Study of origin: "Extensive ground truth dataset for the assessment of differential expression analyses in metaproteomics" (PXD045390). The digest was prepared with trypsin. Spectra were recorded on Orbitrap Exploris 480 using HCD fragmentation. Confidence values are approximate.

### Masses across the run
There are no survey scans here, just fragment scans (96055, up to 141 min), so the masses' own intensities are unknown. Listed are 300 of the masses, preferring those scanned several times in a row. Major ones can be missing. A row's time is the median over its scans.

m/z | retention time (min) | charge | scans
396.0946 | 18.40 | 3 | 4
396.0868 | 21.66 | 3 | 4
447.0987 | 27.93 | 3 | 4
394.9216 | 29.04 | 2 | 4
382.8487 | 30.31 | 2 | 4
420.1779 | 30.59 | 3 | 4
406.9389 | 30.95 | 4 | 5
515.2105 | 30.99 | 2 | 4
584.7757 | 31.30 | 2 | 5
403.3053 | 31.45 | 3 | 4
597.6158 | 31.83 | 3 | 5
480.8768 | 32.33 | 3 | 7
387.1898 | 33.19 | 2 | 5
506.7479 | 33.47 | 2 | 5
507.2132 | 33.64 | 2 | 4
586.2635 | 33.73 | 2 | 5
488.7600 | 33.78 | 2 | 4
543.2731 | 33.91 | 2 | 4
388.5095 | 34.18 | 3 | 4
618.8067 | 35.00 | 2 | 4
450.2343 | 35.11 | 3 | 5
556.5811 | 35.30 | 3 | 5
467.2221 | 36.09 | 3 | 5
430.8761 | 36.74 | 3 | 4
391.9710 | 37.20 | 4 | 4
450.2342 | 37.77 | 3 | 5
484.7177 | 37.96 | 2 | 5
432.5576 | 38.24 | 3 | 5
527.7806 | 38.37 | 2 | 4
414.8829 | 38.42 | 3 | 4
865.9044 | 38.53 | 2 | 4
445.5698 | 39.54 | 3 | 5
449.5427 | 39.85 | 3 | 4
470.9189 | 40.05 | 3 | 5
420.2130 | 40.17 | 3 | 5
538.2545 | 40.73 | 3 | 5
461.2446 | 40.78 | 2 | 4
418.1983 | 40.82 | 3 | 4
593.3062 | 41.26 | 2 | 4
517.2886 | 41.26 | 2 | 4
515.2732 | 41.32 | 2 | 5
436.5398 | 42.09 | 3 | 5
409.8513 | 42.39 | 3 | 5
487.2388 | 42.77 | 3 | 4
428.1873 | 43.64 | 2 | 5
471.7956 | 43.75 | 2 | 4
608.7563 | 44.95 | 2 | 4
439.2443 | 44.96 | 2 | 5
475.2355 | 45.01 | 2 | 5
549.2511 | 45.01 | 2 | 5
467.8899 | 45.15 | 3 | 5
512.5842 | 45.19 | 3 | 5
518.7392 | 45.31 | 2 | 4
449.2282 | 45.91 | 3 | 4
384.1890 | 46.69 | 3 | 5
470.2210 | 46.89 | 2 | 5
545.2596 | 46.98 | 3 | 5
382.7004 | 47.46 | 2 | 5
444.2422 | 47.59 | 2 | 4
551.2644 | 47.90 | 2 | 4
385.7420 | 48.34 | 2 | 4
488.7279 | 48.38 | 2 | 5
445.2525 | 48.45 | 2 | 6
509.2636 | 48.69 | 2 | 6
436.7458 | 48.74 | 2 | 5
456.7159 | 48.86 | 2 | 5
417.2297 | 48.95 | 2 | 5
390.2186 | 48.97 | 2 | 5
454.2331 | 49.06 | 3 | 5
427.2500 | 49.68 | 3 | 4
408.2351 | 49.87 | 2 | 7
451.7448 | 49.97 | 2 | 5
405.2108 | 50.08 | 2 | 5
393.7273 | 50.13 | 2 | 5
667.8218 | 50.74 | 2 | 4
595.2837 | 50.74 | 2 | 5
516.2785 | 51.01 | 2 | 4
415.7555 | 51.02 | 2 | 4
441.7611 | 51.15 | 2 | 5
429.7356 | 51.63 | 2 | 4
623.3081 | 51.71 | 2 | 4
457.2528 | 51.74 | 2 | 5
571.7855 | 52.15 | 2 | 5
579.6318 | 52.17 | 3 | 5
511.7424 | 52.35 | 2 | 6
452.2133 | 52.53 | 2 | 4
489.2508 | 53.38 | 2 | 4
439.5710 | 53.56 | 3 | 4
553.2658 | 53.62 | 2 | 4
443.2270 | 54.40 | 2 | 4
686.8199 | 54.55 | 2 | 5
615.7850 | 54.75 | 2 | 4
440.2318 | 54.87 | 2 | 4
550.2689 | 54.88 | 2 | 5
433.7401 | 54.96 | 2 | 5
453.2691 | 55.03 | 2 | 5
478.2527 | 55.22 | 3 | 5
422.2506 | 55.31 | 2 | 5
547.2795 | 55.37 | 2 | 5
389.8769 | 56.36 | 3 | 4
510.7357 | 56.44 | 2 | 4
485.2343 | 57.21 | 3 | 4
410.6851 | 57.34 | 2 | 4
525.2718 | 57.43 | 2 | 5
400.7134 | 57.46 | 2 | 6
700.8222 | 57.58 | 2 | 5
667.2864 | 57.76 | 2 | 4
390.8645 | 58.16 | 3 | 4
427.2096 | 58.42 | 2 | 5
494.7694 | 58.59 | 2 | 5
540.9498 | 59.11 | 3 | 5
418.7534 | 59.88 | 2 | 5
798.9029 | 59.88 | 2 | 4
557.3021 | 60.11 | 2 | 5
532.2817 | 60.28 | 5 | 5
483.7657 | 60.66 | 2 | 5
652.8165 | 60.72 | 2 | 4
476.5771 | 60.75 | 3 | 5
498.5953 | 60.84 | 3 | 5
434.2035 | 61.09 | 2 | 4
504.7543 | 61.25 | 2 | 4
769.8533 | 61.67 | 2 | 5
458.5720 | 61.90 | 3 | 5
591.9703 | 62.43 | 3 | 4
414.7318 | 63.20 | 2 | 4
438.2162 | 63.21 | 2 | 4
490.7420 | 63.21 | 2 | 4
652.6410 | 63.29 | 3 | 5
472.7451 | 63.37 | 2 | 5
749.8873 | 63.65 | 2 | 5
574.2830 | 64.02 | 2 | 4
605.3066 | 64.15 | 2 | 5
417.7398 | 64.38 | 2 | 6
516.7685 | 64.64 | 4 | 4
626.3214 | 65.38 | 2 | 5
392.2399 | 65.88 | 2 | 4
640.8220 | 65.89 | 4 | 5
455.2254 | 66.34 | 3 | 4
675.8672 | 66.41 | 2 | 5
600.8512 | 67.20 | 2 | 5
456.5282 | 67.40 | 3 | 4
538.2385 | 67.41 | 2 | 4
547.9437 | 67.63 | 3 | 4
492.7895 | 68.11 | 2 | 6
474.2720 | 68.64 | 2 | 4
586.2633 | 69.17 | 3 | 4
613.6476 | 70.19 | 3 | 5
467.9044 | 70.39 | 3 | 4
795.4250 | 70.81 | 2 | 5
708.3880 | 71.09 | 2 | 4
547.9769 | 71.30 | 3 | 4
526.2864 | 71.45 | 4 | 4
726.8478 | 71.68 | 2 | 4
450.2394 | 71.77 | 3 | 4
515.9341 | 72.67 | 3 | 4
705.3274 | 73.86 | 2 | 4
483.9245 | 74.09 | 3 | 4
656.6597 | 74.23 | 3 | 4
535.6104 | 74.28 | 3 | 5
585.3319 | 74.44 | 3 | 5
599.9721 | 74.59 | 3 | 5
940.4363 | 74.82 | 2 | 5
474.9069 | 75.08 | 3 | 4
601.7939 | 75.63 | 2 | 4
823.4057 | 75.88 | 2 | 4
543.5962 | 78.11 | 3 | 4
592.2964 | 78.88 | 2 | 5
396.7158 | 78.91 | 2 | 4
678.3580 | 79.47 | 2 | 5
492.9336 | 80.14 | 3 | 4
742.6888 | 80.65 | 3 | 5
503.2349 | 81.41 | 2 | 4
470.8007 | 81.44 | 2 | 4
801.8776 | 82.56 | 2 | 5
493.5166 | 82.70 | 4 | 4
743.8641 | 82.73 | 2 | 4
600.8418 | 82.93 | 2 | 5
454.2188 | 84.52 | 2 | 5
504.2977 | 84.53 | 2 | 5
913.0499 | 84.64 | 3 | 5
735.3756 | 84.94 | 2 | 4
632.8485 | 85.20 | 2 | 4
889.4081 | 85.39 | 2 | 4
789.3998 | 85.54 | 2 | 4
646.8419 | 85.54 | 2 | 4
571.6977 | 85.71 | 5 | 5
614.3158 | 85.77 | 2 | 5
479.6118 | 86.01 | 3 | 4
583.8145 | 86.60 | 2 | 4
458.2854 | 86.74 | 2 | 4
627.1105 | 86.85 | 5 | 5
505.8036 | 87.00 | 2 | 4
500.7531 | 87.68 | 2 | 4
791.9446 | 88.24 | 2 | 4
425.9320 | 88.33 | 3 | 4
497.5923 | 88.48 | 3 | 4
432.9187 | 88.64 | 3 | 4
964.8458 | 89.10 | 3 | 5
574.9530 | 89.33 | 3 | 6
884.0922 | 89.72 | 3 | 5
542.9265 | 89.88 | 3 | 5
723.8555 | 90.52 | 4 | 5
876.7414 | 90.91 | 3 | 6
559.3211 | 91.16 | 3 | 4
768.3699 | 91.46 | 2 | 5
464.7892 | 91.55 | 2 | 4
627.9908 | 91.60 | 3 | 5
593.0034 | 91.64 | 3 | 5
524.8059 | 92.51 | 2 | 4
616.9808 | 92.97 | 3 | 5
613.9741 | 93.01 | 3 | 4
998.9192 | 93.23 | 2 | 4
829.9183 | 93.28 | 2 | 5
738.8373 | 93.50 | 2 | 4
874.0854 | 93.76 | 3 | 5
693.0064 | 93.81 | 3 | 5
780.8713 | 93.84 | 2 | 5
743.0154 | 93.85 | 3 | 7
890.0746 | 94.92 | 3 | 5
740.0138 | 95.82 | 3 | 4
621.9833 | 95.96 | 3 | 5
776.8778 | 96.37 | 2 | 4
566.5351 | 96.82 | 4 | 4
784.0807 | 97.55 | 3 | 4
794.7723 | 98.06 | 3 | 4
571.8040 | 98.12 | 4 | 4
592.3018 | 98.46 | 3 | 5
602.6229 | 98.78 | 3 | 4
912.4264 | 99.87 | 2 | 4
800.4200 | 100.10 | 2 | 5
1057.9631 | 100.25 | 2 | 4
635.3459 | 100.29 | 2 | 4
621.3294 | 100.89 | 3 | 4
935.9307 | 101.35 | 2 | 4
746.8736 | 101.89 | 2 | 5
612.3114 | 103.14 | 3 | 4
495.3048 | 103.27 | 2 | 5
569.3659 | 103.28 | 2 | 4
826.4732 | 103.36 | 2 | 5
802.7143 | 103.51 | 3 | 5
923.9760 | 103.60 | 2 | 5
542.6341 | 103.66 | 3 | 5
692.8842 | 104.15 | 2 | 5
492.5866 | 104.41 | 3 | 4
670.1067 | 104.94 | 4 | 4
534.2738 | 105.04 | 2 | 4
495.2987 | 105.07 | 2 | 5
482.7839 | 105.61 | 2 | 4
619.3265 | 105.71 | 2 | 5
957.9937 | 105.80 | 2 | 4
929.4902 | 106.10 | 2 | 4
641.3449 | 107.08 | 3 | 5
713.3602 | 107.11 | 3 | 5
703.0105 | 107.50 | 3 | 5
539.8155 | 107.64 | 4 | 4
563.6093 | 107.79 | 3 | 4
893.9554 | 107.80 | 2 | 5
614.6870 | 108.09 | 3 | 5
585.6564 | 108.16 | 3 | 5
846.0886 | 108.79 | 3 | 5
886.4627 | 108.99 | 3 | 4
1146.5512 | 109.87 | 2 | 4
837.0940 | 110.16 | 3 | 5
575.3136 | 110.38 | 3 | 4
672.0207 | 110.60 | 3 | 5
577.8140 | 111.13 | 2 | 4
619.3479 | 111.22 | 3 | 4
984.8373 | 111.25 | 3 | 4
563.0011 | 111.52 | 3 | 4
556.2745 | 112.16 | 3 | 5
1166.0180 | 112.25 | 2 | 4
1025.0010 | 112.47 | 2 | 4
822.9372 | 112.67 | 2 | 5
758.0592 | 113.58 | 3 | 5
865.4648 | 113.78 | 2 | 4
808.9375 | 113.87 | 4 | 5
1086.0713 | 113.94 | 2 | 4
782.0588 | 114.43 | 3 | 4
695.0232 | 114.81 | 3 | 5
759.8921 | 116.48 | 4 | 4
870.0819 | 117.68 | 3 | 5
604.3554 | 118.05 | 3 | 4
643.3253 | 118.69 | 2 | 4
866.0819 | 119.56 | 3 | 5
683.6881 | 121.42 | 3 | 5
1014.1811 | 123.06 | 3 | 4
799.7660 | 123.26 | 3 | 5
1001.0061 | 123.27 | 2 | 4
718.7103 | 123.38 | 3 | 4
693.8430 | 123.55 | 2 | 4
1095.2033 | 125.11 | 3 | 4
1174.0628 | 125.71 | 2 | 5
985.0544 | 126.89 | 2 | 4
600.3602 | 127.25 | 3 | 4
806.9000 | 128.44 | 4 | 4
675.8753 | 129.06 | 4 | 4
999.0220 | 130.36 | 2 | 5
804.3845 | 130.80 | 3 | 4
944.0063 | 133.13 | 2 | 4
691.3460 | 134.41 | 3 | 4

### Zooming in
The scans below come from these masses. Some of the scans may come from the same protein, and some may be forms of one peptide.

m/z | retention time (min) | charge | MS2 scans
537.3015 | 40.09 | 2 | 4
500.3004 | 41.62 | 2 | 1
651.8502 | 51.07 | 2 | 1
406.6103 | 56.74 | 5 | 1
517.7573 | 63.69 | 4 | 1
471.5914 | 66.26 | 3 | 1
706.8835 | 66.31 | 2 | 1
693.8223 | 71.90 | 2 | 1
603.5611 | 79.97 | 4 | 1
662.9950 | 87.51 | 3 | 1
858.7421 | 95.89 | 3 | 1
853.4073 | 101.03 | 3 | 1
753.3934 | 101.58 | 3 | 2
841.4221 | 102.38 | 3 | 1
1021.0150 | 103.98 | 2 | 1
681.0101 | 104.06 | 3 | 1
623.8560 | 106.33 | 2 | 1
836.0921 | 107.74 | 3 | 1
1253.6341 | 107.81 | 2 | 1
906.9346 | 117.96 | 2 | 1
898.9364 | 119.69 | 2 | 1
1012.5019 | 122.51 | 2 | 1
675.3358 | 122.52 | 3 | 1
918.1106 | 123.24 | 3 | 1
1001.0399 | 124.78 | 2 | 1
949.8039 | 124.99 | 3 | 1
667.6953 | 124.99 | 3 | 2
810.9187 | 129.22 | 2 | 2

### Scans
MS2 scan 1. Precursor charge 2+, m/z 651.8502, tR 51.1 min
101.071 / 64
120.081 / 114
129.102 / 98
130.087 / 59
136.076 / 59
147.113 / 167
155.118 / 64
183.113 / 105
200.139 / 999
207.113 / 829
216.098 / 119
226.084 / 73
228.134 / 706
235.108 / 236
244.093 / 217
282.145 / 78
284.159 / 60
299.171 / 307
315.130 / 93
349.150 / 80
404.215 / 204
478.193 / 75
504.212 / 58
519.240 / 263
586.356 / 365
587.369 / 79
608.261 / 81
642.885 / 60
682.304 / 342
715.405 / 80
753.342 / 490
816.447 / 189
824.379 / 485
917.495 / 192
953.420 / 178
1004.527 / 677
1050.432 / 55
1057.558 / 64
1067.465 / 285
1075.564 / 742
Peptide: NLASTTEPQTIK (confident)
Identified fragments: imm(Q) = 101.071 | y1-H2O = 129.102 | y1-NH3 = 130.087 | y1 = 147.113 | a2 = 200.139 | b2 = 228.134 | b3-NH3 = 282.145 | b3 = 299.171 | y5 = 586.356 | y6 = 715.405 | y7 = 816.447 | y8 = 917.495 | y9 = 1004.527 | y10-H2O = 1057.558 | y10 = 1075.564

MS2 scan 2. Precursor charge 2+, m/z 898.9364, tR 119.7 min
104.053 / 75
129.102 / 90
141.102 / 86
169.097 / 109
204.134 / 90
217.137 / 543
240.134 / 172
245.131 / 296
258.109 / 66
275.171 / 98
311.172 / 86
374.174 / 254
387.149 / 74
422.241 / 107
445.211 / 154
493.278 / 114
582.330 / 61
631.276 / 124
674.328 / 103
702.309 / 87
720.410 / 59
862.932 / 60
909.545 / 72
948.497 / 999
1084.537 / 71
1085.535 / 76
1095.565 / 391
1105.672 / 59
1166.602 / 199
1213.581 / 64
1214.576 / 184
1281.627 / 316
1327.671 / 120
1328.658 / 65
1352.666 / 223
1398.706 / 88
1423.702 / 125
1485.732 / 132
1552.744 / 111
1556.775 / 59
Peptide: MIEAADAFPMNLAFAGK (confident)
Identified fragments: imm(M) = 104.053 | y1-H2O = 129.102 | y2 = 204.134 | a2 = 217.137 | b2 = 245.131 | internal AAD = 258.109 | y3 = 275.171 | b3 = 374.174 | internal EAAD = 387.149 | y4 = 422.241 | b4 = 445.211 | y5 = 493.278 | b6 = 631.276 | internal PMNLAF = 674.328 | b7 = 702.309 | y7 = 720.410 | y9 = 948.497 | y10 = 1095.565 | y11 = 1166.602 | y12 = 1281.627 | y13 = 1352.666 | y14 = 1423.702 | y15 = 1552.744

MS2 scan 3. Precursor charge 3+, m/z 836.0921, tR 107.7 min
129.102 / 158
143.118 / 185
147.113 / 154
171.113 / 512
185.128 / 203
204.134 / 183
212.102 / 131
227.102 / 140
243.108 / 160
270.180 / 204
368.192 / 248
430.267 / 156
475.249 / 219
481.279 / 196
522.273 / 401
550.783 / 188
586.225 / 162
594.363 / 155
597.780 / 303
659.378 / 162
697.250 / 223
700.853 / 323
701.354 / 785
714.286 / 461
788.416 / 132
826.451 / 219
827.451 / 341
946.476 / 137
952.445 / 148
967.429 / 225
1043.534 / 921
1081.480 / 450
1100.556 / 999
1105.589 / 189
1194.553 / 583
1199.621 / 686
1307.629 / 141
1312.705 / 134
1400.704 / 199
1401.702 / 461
Peptide: AGNPDMQPGVNIIVGPGTEAIAAEGK (confident)
Identified fragments: y1-H2O = 129.102 | y1 = 147.113 | internal AI = 185.128 | y2 = 204.134 | internal NP = 212.102 | b3 = 243.108 | internal IVG = 270.180 | internal PGVN = 368.192 | y5 = 475.249 | internal PGVNI = 481.279 | y11^2 = 522.273 | y12^2 = 550.783 | b6 = 586.225 | internal PGVNII = 594.363 | y7 = 659.378 | b7-NH3 = 697.250 | b7 = 714.286 | y8 = 788.416 | y10 = 946.476 | b10 = 967.429 | y11 = 1043.534 | b11 = 1081.480 | y12 = 1100.556 | b12 = 1194.553 | y13 = 1199.621 | b13 = 1307.629 | y14 = 1312.705

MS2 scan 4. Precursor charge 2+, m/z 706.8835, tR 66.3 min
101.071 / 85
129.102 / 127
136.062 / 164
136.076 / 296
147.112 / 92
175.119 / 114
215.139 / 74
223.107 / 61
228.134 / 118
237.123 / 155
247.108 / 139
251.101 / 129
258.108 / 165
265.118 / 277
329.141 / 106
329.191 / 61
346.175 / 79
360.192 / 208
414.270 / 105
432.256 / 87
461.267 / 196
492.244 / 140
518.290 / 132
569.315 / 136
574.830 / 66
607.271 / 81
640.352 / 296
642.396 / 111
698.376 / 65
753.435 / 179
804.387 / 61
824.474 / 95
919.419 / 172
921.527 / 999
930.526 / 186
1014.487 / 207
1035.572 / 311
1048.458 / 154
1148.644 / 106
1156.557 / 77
Peptide: YTINPAIAHGLSR (confident)
Identified fragments: imm(Y) = 136.076 | y1 = 175.119 | internal TI = 215.139 | internal IN = 228.134 | a2 = 237.123 | b2-H2O = 247.108 | b2 = 265.118 | b3-H2O = 360.192 | y4 = 432.256 | y9^2 = 461.267 | b4 = 492.244 | y10^2 = 518.290 | y5 = 569.315 | y11^2 = 574.830 | y6 = 640.352 | precursor-NH3^2 = 698.376 | y7 = 753.435 | y8 = 824.474 | y9 = 921.527 | y10 = 1035.572 | y11 = 1148.644

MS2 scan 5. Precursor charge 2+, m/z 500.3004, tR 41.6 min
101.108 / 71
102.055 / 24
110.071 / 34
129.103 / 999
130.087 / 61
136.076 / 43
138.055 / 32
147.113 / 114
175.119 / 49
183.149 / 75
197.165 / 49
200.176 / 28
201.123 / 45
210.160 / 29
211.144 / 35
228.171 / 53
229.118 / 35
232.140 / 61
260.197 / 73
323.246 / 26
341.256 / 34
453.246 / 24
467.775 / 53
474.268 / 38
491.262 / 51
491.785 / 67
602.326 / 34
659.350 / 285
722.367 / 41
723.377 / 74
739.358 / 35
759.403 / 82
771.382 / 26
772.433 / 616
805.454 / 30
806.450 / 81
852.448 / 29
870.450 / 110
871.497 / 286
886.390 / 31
Peptide: KVLGQLEGR (confident)
Identified fragments: a1 = 101.108 | imm(E) = 102.055 | y1 = 175.119 | a2 = 200.176 | b2-H2O = 210.160 | b2-NH3 = 211.144 | b2 = 228.171 | y2 = 232.140 | b3-H2O = 323.246 | b3 = 341.256 | y4 = 474.268 | precursor-NH3^2 = 491.785 | y5 = 602.326 | y6 = 659.350 | y7 = 772.433 | y8 = 871.497

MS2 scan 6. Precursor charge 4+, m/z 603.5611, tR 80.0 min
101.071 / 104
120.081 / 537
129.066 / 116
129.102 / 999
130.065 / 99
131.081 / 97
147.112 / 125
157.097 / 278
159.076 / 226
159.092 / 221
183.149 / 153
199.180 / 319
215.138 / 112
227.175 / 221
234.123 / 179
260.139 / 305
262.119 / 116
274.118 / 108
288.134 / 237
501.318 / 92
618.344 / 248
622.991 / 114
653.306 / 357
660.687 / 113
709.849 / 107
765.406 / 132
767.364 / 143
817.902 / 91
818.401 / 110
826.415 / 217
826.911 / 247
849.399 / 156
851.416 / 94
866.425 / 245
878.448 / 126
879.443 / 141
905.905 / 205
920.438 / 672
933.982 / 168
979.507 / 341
Peptide: TGSWLNSVDRPTVC[Carbamidomethyl]VTHGGVIR (possible)
Identified fragments: a2 = 131.081 | b2 = 159.076 | imm(W) = 159.092 | y5 = 501.318 | y17^3 = 622.991 | y18^3 = 660.687 | y17^2 = 933.982

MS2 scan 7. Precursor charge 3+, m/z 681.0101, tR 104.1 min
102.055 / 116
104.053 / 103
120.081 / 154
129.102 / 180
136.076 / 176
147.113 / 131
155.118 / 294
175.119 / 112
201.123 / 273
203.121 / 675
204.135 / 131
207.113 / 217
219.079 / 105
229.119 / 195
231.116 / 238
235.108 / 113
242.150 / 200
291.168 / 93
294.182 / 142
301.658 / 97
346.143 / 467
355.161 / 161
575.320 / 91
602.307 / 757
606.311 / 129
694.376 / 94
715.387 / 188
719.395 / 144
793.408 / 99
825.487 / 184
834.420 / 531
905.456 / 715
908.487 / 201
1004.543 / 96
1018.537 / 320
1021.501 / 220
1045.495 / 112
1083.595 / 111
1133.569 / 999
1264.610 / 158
Peptide: ANGELLAC[Carbamidomethyl]EPATVLPMAQR (possible)
Identified fragments: imm(E) = 102.055 | imm(M) = 104.053 | y1 = 175.119 | y5^2 = 301.658 | y5 = 602.307 | y6 = 715.387 | y10 = 1083.595

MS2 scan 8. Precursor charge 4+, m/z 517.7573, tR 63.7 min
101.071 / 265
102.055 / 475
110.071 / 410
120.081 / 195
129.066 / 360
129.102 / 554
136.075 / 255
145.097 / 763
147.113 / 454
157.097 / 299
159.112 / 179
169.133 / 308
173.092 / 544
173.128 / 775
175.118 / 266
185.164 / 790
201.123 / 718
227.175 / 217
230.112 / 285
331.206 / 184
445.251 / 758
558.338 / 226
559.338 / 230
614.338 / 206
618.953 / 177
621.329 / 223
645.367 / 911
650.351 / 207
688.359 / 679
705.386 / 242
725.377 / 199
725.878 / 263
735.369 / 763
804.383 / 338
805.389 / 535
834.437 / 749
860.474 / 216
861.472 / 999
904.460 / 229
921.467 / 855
Peptide: no reliable match
Several fragments fit a peptide of similar m/z: VGFEKGDAVSINGVR, charge 3, m/z 516.61; its peaks: b2 = 157.097 | y1 = 175.118 | y3 = 331.206 | y4 = 445.251 | y5 = 558.338 | y6 = 645.367 | b8 = 804.383

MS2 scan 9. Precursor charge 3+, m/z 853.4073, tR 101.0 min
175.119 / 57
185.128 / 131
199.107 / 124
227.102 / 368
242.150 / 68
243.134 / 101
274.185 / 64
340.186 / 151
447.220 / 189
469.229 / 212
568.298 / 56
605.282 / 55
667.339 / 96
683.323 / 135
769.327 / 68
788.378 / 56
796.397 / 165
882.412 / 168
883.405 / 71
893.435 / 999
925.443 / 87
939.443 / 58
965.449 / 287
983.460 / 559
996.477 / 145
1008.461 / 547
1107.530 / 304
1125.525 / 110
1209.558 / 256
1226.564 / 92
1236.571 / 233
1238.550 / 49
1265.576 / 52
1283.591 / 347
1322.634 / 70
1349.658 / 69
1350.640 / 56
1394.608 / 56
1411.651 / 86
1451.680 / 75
Peptide: ASMIHNDLTPEIEVDPETYEVR (confident)
Identified fragments: y1 = 175.119 | internal TP = 199.107 | internal PE = 227.102 | internal EI = 243.134 | y2 = 274.185 | internal PEI = 340.186 | y7^2 = 447.220 | internal PEIE = 469.229 | internal PEIEV = 568.298 | b11^2 = 605.282 | y5 = 667.339 | internal PEIEVD = 683.323 | b7 = 769.327 | y13^2 = 788.378 | b8 = 882.412 | y7 = 893.435 | b9-H2O = 965.449 | b9 = 983.460 | y8 = 1008.461 | y9 = 1107.530 | b11 = 1209.558 | y10 = 1236.571 | b12 = 1322.634 | y11 = 1349.658 | b13 = 1451.680

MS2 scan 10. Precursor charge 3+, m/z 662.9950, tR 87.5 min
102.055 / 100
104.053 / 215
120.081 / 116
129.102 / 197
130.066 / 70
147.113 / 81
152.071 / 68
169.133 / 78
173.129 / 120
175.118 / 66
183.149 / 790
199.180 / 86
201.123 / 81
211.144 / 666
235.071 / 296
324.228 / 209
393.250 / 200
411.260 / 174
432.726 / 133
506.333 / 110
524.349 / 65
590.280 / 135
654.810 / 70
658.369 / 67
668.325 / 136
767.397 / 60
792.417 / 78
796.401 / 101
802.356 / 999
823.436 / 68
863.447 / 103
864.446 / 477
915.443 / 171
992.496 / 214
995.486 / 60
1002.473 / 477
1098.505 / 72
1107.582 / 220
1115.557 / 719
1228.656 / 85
Peptide: LVHQAGWAEMPVSTFADK (probable)
Identified fragments: imm(E) = 102.055 | imm(M) = 104.053 | imm(F) = 120.081 | y1-H2O = 129.102 | y1 = 147.113 | y8^2 = 432.726 | y6 = 668.325 | y7 = 767.397 | b7 = 792.417 | b8 = 863.447 | y8 = 864.446 | b9 = 992.496 | y9 = 995.486

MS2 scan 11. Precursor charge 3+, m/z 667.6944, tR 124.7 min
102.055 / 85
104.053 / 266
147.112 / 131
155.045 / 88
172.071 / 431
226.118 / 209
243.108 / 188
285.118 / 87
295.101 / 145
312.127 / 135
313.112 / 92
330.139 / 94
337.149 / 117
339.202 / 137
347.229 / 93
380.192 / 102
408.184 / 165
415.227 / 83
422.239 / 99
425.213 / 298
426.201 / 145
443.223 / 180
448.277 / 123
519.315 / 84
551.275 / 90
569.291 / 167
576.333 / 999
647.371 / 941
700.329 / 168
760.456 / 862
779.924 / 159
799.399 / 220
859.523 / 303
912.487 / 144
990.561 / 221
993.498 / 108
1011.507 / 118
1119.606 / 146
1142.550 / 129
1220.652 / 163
Peptide: GNASLPGALTEMVLAGATSLK (confident)
Identified fragments: imm(E) = 102.055 | imm(M) = 104.053 | y1 = 147.112 | b2-NH3 = 155.045 | b2 = 172.071 | internal PGA = 226.118 | b3 = 243.108 | b4-H2O = 312.127 | b4-NH3 = 313.112 | b4 = 330.139 | internal LPGA = 339.202 | y3 = 347.229 | a5 = 415.227 | b5-H2O = 425.213 | b5-NH3 = 426.201 | b5 = 443.223 | y4 = 448.277 | y5 = 519.315 | internal PGALTE = 569.291 | y6 = 576.333 | y7 = 647.371 | y8 = 760.456 | y16^2 = 779.924 | y9 = 859.523 | y10 = 990.561 | b11-H2O = 993.498 | b11 = 1011.507 | y11 = 1119.606 | b12 = 1142.550 | y12 = 1220.652

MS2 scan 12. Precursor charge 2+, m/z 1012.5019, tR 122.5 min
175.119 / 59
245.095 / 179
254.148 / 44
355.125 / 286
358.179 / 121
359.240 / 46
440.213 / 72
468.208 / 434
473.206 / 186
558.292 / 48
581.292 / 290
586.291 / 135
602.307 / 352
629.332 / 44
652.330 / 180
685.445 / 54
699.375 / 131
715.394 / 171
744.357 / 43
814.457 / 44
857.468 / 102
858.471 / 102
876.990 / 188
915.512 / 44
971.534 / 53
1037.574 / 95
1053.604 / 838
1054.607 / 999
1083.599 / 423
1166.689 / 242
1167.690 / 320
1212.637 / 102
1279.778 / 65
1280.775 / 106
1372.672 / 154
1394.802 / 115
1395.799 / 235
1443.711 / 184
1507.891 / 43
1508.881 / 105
Peptide: AN[Ammonia-loss]GELLAC[Carbamidomethyl]EPATVLPMAQR (likely)
Identified fragments: y1 = 175.119 | b4 = 355.125 | a5 = 440.213 | b5 = 468.208 | b6 = 581.292 | y5 = 602.307 | b7 = 652.330 | y6 = 715.394 | y7 = 814.457 | y8 = 915.512 | y10 = 1083.599 | y11 = 1212.637 | y12 = 1372.672 | y13 = 1443.711

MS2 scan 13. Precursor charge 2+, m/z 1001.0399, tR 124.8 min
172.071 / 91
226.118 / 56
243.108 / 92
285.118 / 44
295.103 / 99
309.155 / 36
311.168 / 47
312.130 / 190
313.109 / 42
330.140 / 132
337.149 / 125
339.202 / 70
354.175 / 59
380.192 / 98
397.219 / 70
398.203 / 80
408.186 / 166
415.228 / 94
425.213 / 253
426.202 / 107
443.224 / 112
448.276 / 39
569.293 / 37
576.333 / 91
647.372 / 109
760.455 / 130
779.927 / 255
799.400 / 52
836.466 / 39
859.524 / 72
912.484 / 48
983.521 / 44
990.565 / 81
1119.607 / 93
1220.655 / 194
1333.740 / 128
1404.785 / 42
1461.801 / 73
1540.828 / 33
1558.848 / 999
Same neutral mass as scan 11, at another charge and at about the same time. The peaks in common include scan 11's y6, y7, y8, y9, y10, y11, y12 and y16^2.
Peptide: GNASLPGALTEMVLAGATSLK (confident)
Identified fragments: b2 = 172.071 | internal PGA = 226.118 | b3 = 243.108 | b4-H2O = 312.130 | b4 = 330.140 | internal LPGA = 339.202 | a5 = 415.228 | b5-H2O = 425.213 | b5-NH3 = 426.202 | b5 = 443.224 | y4 = 448.276 | internal PGALTE = 569.293 | y6 = 576.333 | y7 = 647.372 | y8 = 760.455 | y16^2 = 779.927 | y17^2 = 836.466 | y9 = 859.524 | y10 = 990.565 | y11 = 1119.607 | y12 = 1220.655 | y13 = 1333.740 | y14 = 1404.785 | y15 = 1461.801 | y16-H2O = 1540.828 | y16 = 1558.848

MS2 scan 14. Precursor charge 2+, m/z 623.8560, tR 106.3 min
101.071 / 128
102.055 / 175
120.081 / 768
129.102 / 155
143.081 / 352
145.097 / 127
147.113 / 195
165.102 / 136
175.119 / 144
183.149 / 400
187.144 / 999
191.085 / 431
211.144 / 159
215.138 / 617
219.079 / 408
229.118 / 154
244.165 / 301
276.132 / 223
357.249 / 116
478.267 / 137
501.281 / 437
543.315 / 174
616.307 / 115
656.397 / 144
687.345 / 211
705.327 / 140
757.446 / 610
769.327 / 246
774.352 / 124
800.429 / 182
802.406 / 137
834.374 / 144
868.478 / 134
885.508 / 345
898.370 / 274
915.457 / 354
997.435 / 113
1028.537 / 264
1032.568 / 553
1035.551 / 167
Peptide: TLFQTIADLPK (confident)
Identified fragments: imm(Q) = 101.071 | imm(F) = 120.081 | y1-H2O = 129.102 | y1 = 147.113 | internal LP-CO = 183.149 | a2 = 187.144 | internal LP = 211.144 | b2 = 215.138 | internal DL = 229.118 | y2 = 244.165 | internal FQ = 276.132 | y3 = 357.249 | y5 = 543.315 | y6 = 656.397 | y7 = 757.446 | y8-NH3 = 868.478 | y8 = 885.508 | y9 = 1032.568
Apparently also in the isolation window: SMLDLADPAWK, charge 2, m/z 623.81; its peaks: b2 = 219.079 | y4 = 501.281 | y5 = 616.307 | y6 = 687.345 | y7 = 800.429 | y8 = 915.457 | y9 = 1028.537

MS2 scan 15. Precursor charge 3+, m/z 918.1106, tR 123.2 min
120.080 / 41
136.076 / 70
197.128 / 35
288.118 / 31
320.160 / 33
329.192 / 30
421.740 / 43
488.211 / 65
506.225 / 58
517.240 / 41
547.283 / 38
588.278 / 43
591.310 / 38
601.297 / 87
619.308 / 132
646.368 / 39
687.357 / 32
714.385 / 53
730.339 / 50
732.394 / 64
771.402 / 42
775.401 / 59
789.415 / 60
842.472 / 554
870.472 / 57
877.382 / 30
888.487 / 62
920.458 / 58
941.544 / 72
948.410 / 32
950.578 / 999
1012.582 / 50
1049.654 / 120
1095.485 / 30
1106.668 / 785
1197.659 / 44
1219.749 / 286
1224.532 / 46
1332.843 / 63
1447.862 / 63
Peptide: MDSPAFDLAFEPAYGQAVPVVSGVER (probable)
Identified fragments: imm(F) = 120.080 | imm(Y) = 136.076 | y8^2 = 421.740 | internal PAYGQ = 517.240 | y5 = 547.283 | internal PAYGQA = 588.278 | y8 = 842.472 | b8 = 877.382 | y9 = 941.544 | b9 = 948.410 | y10 = 1012.582 | b10 = 1095.485 | y12 = 1197.659 | b11 = 1224.532

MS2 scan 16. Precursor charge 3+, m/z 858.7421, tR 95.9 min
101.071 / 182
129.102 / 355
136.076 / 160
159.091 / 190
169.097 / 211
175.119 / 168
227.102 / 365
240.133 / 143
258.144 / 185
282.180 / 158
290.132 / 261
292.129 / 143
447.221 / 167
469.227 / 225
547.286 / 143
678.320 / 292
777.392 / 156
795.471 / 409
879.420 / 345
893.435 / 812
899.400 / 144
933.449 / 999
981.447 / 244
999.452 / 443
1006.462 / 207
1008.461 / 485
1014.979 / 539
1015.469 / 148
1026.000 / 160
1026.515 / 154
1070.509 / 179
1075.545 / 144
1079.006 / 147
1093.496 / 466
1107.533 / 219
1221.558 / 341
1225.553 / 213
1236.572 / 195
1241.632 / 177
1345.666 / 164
Relative to scan 9, the neutral mass is about 16.00 Da heavier. Shared peaks include scan 9's y1, y7, y7^2, y8, y9 and y10. Shifted by that mass: scan 9's b9 to 999.452, b11 to 1225.553.
Peptide: ASM[Oxidation]IHNDLTPEIEVDPETYEVR (probable)
Identified fragments: imm(Y) = 136.076 | y1 = 175.119 | y7^2 = 447.221 | internal PEIE = 469.227 | y7 = 893.435 | b9-H2O = 981.447 | b9 = 999.452 | y8 = 1008.461 | y9 = 1107.533 | b11 = 1225.553 | y10 = 1236.572
Apparently also in the isolation window: WMSLVKPAAEQIQSNDVMTAAER, charge 3, m/z 859.08; its peaks: y5 = 547.286 | y6 = 678.320 | y7 = 777.392 | y9 = 1006.462 | y10 = 1093.496 | y11 = 1221.558 | b11 = 1241.632

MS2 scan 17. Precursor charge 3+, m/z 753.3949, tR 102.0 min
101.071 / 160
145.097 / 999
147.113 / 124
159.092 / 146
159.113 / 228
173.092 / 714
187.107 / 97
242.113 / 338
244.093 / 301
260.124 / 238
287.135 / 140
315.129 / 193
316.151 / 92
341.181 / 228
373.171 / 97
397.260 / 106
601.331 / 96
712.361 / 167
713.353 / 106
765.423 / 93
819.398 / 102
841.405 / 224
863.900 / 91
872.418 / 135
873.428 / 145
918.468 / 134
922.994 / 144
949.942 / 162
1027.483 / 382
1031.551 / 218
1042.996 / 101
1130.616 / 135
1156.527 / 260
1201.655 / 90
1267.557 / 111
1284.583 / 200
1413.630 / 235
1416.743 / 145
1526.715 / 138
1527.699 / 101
Peptide: ADGAVDTVITNAVIVDHSGIYK (confident)
Identified fragments: y1 = 147.113 | b3 = 244.093 | a4 = 287.135 | b4 = 315.129 | internal VDT = 316.151 | y11^2 = 601.331 | y14^2 = 765.423 | y7 = 819.398 | y8 = 918.468 | y17^2 = 922.994 | y9 = 1031.551 | y10 = 1130.616 | y11 = 1201.655 | y13 = 1416.743
Apparently also in the isolation window: TASVTAAELEQEWEDEAHLK, charge 3, m/z 753.02; its peaks: b2 = 173.092 | b3 = 260.124 | y6 = 712.361 | y7 = 841.405 | y8 = 1027.483 | y9 = 1156.527 | y10 = 1284.583 | y11 = 1413.630 | y12 = 1526.715

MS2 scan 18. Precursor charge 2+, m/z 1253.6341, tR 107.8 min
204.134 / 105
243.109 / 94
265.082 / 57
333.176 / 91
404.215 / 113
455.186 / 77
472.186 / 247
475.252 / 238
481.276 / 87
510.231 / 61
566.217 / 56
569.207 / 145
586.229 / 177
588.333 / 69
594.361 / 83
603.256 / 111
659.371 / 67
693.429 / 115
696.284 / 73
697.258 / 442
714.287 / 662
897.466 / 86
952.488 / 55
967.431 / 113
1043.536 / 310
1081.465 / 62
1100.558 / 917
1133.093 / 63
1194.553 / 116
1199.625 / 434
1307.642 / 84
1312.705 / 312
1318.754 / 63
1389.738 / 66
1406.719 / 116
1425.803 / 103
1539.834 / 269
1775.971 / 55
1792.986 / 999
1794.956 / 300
The same neutral mass as scan 3, at another charge and at about the same time. Recurring here: scan 3's b13, y2, y5, y7, y11, y12, y13 and y14.
Peptide: AGNPDMQPGVNIIVGPGTEAIAAEGK (confident)
Identified fragments: y2 = 204.134 | b3 = 243.109 | y3 = 333.176 | y4 = 404.215 | b5 = 455.186 | internal PDMQ = 472.186 | y5 = 475.252 | internal PGVNI = 481.276 | b6-NH3 = 569.207 | b6 = 586.229 | y6 = 588.333 | internal PGVNII = 594.361 | y7 = 659.371 | b7-H2O = 696.284 | b7-NH3 = 697.258 | b7 = 714.287 | b10 = 967.431 | y11 = 1043.536 | b11 = 1081.465 | y12 = 1100.558 | b12 = 1194.553 | y13 = 1199.625 | b13 = 1307.642 | y14 = 1312.705 | b14 = 1406.719 | y15 = 1425.803 | y16 = 1539.834 | y19-NH3 = 1775.971 | y19 = 1792.986

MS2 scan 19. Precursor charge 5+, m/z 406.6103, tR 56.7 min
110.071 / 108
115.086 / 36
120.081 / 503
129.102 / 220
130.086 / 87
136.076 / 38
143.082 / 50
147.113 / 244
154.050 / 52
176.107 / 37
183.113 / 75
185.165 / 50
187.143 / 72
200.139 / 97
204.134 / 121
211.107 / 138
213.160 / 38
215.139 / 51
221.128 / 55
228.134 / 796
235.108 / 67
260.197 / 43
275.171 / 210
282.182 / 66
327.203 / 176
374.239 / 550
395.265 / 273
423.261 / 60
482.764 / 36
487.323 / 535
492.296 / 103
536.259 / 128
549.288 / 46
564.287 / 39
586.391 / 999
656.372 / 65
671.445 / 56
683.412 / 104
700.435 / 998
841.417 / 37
Peptide: TIHAFHTEGAGGGHAPDIIK (probable)
Identified fragments: imm(H) = 110.071 | imm(F) = 120.081 | y1-H2O = 129.102 | y1-NH3 = 130.086 | y1 = 147.113 | y3^2 = 187.143 | b2 = 215.139 | y2 = 260.197 | y10^2 = 482.764
Apparently also in the isolation window: INVIVAGK, charge 2, m/z 407.26; its peaks: y2 = 204.134 | b2 = 228.134 | y3 = 275.171 | b3 = 327.203 | y4 = 374.239 | y5 = 487.323 | y6 = 586.391 | y7 = 700.435

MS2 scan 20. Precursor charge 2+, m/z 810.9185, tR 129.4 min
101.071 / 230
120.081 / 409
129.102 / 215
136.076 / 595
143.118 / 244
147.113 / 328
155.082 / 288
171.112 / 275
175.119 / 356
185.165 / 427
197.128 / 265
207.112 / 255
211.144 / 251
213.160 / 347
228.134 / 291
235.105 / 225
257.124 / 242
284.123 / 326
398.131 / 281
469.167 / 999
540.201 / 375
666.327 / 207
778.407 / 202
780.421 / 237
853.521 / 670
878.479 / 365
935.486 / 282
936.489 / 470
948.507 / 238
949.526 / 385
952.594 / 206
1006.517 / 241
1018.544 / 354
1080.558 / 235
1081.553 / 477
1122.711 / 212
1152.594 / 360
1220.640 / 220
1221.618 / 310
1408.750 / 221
Peptide: unidentified

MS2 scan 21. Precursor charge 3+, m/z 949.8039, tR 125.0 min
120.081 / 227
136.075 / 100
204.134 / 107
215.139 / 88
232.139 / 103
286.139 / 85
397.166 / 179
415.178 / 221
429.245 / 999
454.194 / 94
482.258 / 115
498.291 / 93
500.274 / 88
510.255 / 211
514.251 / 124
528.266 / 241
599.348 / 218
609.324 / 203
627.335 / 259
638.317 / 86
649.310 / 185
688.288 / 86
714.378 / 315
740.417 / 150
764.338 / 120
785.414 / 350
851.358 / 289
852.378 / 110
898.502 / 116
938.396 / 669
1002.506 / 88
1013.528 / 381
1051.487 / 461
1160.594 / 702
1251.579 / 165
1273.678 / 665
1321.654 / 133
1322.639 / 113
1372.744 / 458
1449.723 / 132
Peptide: ETIAAEDILHDIGAFSIISSDSQAMGR (probable)
Identified fragments: imm(F) = 120.081 | y2 = 232.139 | internal DIG = 286.139 | y6 = 649.310 | y7 = 764.338 | y8 = 851.358 | y9 = 938.396 | y10 = 1051.487 | y12 = 1251.579 | b12 = 1321.654 | b14 = 1449.723
Apparently also in the isolation window: ELGDIVLFDIADGIPQGK, charge 2, m/z 950.51; its peaks: y2 = 204.134 | b4 = 415.178 | y4 = 429.245 | b5 = 528.266 | y6 = 599.348 | b6 = 627.335 | y7 = 714.378 | b7 = 740.417 | y8 = 785.414 | b9 = 1002.506 | y10 = 1013.528 | y11 = 1160.594 | y12 = 1273.678 | y13 = 1372.744

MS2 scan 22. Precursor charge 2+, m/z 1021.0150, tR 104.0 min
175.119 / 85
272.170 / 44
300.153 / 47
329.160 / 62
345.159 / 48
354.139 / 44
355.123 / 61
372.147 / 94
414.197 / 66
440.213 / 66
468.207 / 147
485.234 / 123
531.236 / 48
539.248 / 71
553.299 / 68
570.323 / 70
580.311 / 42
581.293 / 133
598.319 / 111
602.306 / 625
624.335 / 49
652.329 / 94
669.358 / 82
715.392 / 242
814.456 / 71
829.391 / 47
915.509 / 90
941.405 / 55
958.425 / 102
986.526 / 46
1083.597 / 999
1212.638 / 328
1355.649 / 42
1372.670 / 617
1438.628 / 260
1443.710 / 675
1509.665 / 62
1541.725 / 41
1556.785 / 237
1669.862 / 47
Peptide: ANGELLAC[Carbamidomethyl]EPATVLPMAQR (confident)
Identified fragments: y1 = 175.119 | internal GEL = 300.153 | internal LAC[Carbamidomethyl] = 345.159 | b4-H2O = 354.139 | b4-NH3 = 355.123 | b4 = 372.147 | internal NGEL = 414.197 | b5-NH3 = 468.207 | b5 = 485.234 | a6 = 570.323 | b6-H2O = 580.311 | b6-NH3 = 581.293 | b6 = 598.319 | y5 = 602.306 | b7-NH3 = 652.329 | b7 = 669.358 | y6 = 715.392 | y7 = 814.456 | b8 = 829.391 | y8 = 915.509 | b9-NH3 = 941.405 | b9 = 958.425 | y10 = 1083.597 | y11 = 1212.638 | y12-NH3 = 1355.649 | y12 = 1372.670 | y13 = 1443.710 | y14 = 1556.785 | y15 = 1669.862

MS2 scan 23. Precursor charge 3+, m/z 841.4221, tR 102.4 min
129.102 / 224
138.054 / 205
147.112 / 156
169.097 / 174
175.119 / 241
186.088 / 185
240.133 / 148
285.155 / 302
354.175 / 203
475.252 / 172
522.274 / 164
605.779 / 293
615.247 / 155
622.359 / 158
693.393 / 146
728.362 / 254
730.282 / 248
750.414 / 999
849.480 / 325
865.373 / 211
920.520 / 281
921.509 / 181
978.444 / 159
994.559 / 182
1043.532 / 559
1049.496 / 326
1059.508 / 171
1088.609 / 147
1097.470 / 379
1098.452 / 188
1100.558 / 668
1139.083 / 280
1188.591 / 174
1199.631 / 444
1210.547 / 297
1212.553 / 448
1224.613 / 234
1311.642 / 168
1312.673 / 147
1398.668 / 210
Relative to scan 3, the neutral mass is about 15.99 Da heavier. Shared peaks include that scan's y1, y5, y11, y11^2, y12 and y13. Shifted by that mass: scan 3's b7 to 730.282, b11 to 1097.470, b12 to 1210.547.
Peptide: AGNPDM[Oxidation]QPGVNIIVGPGTEAIAAEGK (probable)
Identified fragments: y1-H2O = 129.102 | y1 = 147.112 | y5 = 475.252 | y11^2 = 522.274 | b7 = 730.282 | y11 = 1043.532 | b11 = 1097.470 | y12 = 1100.558 | y24-H2O^2 = 1188.591 | y13 = 1199.631 | b12 = 1210.547
Apparently also in the isolation window: AM[Oxidation]ENLLQKDPSINVIHTINEPAAVGAYQALK, charge 4, m/z 841.95; its peaks: y5 = 622.359 | y6 = 693.393 | y7 = 750.414 | y8 = 849.480 | y9 = 920.520 | b9 = 1059.508 | y11 = 1088.609

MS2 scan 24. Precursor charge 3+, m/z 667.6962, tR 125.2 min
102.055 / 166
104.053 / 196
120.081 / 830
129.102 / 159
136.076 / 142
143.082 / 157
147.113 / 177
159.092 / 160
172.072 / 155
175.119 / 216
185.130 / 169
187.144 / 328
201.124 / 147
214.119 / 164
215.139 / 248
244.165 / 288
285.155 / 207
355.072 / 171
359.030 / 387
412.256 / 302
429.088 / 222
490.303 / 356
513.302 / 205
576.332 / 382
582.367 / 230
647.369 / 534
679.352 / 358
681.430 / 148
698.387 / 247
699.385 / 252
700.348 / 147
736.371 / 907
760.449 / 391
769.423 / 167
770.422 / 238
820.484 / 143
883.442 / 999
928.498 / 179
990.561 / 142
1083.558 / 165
Same neutral mass as scan 13, at another charge and at about the same time. Shared peaks include scan 13's b2, y6, y7, y8 and y10.
Peptide: GNASLPGALTEMVLAGATSLK (probable)
Identified fragments: imm(E) = 102.055 | imm(M) = 104.053 | y1-H2O = 129.102 | y1 = 147.113 | b2 = 172.072 | y6 = 576.332 | y7 = 647.369 | y8 = 760.449 | y10 = 990.561

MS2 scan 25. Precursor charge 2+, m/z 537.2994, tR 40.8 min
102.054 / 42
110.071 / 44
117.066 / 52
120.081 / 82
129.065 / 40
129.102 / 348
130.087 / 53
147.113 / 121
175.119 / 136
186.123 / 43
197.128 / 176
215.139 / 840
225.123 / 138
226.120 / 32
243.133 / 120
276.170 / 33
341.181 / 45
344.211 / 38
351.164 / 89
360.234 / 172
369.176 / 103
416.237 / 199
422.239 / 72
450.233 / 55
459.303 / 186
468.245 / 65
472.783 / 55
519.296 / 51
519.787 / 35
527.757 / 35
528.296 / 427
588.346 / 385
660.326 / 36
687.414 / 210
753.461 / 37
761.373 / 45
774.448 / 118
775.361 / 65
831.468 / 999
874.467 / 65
Peptide: EIGSVEVGKR (confident)
Identified fragments: a1 = 102.054 | y1 = 175.119 | internal GK = 186.123 | a2 = 215.139 | b2-H2O = 225.123 | b2 = 243.133 | y6^2 = 344.211 | y3 = 360.234 | b4-H2O = 369.176 | y8^2 = 416.237 | y4 = 459.303 | b5-H2O = 468.245 | y9^2 = 472.783 | precursor-H2O^2 = 528.296 | y5 = 588.346 | y6 = 687.414 | y7 = 774.448 | y8 = 831.468

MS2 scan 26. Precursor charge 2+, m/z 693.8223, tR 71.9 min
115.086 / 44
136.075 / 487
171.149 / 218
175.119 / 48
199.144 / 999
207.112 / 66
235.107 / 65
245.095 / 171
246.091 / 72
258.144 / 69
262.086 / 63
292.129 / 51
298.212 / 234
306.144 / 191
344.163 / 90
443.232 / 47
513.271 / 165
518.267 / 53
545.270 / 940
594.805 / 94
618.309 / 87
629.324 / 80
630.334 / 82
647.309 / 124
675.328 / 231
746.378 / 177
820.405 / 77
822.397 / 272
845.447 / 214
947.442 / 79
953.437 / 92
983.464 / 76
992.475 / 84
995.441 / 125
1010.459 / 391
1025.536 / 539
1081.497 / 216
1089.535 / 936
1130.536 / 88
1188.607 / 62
Peptide: AAYAGMFGPTTGDK (probable)
Identified fragments: a2 = 115.086 | imm(Y) = 136.075 | internal YAG = 292.129 | b3 = 306.144 | y6 = 618.309 | y7 = 675.328 | y8 = 822.397 | y9 = 953.437 | y10 = 1010.459 | y11 = 1081.497
Apparently also in the isolation window: TGVFYTTDDIQK, charge 2, m/z 694.34; its peaks: b3 = 258.144 | y7 = 820.405 | y8 = 983.464 | y9 = 1130.536

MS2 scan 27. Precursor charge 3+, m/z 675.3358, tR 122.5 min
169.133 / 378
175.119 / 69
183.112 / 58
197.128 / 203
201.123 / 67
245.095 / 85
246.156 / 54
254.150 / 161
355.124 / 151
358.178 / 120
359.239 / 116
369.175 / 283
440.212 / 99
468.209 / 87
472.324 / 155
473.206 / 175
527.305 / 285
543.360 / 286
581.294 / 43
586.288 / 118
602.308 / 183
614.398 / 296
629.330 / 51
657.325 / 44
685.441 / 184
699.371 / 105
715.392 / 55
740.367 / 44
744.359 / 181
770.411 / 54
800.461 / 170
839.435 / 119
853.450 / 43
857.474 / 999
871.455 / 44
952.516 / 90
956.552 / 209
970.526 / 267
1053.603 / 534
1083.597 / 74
Peptide: AN[Ammonia-loss]GELLAC[Carbamidomethyl]EPATVLPMAQR (unlikely)
Identified fragments: y1 = 175.119 | b4 = 355.124 | a5 = 440.212 | b5 = 468.209 | b6 = 581.294 | y5 = 602.308 | y6 = 715.392 | y10 = 1083.597

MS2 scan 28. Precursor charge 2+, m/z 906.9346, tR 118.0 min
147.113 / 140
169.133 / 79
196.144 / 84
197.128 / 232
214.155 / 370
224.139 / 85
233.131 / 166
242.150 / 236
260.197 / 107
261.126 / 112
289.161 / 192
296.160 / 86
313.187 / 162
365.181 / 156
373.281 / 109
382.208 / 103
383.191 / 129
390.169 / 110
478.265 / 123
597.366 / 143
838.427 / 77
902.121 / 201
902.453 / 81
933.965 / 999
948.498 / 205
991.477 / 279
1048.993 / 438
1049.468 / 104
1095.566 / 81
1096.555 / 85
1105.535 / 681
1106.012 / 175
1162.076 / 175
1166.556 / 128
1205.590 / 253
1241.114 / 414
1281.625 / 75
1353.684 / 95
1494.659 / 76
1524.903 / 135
Relative to scan 2, the neutral mass is about 16.00 Da heavier. The peaks in common include that scan's y9, y10 and y12. Moved by the same mass: that scan's b2 to 261.126, b3 to 390.169.
Peptide: M[Oxidation]IEAADAFPMNLAFAGK (probable)
Identified fragments: y1 = 147.113 | b2-CH4SO = 197.128 | a2 = 233.131 | b2 = 261.126 | b3 = 390.169 | y9 = 948.498 | y10 = 1095.566 | y12 = 1281.625

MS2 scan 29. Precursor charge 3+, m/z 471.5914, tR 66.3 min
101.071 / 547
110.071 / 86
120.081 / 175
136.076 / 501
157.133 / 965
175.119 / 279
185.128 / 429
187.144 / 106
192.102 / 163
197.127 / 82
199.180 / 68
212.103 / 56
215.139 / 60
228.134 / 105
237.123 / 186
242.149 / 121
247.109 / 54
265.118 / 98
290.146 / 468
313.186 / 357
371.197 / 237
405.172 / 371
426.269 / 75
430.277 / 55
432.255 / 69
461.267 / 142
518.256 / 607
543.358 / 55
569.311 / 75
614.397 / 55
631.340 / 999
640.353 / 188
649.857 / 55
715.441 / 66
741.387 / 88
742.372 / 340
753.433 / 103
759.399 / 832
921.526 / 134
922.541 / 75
Same neutral mass as scan 4, at another charge and at about the same time. The peaks in common include scan 4's b2, y1, y4, y5, y6, y7, y9 and y9^2.
Peptide: YTINPAIAHGLSR (confident)
Identified fragments: imm(H) = 110.071 | imm(Y) = 136.076 | y1 = 175.119 | a2 = 237.123 | b2-H2O = 247.109 | b2 = 265.118 | y4 = 432.255 | y9^2 = 461.267 | y5 = 569.311 | y6 = 640.353 | y7 = 753.433 | y9 = 921.526
Apparently also in the isolation window: LNTAIAAIR, charge 2, m/z 471.79; its peaks: b2 = 228.134 | y4 = 430.277 | y5 = 543.358 | y6 = 614.397 | y7 = 715.441

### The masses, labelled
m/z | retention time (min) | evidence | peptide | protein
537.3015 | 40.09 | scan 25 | EIGSVEVGKR | ureC
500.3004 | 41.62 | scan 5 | KVLGQLEGR | Uncharacterized protein (Q1MIZ2)
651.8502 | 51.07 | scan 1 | NLASTTEPQTIK | Uncharacterized protein (Q1MIZ2)
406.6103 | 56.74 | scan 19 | TIHAFHTEGAGGGHAPDIIK | ureC
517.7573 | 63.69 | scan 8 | unknown | -
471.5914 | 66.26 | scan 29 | YTINPAIAHGLSR | ureC
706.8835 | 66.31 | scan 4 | YTINPAIAHGLSR | ureC
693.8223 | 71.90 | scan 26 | AAYAGMFGPTTGDK | ureC
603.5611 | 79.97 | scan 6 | TGSWLNSVDRPTVC[Carbamidomethyl]VTHGGVIR (uncertain) | gpmB2, if the peptide is right
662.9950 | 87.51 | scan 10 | LVHQAGWAEMPVSTFADK | Uncharacterized protein (Q1MIZ2)
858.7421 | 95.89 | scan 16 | ASM[Oxidation]IHNDLTPEIEVDPETYEVR | ureC
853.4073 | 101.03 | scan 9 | ASMIHNDLTPEIEVDPETYEVR | ureC
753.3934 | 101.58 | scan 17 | ADGAVDTVITNAVIVDHSGIYK | ureC
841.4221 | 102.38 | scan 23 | AGNPDM[Oxidation]QPGVNIIVGPGTEAIAAEGK | ureC
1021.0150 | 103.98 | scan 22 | ANGELLAC[Carbamidomethyl]EPATVLPMAQR | ureC
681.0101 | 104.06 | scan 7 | ANGELLAC[Carbamidomethyl]EPATVLPMAQR (uncertain) | ureC, if the peptide is right
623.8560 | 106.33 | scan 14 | TLFQTIADLPK | gpmB2
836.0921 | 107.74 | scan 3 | AGNPDMQPGVNIIVGPGTEAIAAEGK | ureC
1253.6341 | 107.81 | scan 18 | AGNPDMQPGVNIIVGPGTEAIAAEGK | ureC
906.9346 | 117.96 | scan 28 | M[Oxidation]IEAADAFPMNLAFAGK | ureC
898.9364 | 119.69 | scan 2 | MIEAADAFPMNLAFAGK | ureC
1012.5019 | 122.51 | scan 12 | AN[Ammonia-loss]GELLAC[Carbamidomethyl]EPATVLPMAQR (uncertain) | ureC, if the peptide is right
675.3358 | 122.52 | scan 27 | AN[Ammonia-loss]GELLAC[Carbamidomethyl]EPATVLPMAQR (only a guess) | ureC, if the peptide is right
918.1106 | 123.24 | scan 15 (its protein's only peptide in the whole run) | MDSPAFDLAFEPAYGQAVPVVSGVER | Beta-lactamase family protein (Q1MKB6) (rests on one peptide)
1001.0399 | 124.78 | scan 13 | GNASLPGALTEMVLAGATSLK | ureC
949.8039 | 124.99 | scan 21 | ETIAAEDILHDIGAFSIISSDSQAMGR | ureC
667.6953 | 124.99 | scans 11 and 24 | GNASLPGALTEMVLAGATSLK | ureC
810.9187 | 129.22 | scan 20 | unknown | -

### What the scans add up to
- Scans 1, 5 and 10: 3 peptides of Uncharacterized protein (RL1573, Q1MIZ2, Rhizobium johnstonii). These scans cover residues 79-87, 99-110 and 117-134 of its 177 residues.
- Scans 2, 3, 4, 9, 11, 13, 16, 17, 18, 19, 21, 22, 23, 24, 25, 26, 28 and 29: 11 peptides of Urease subunit alpha (ureC, Q1MCV9, Rhizobium johnstonii). These scans cover residues 8-21, 64-85, 101-126, 182-219, 269-288, 342-368, 409-431 and 526-566 of its 570 residues. Scans 7, 12 and 27 may belong here too.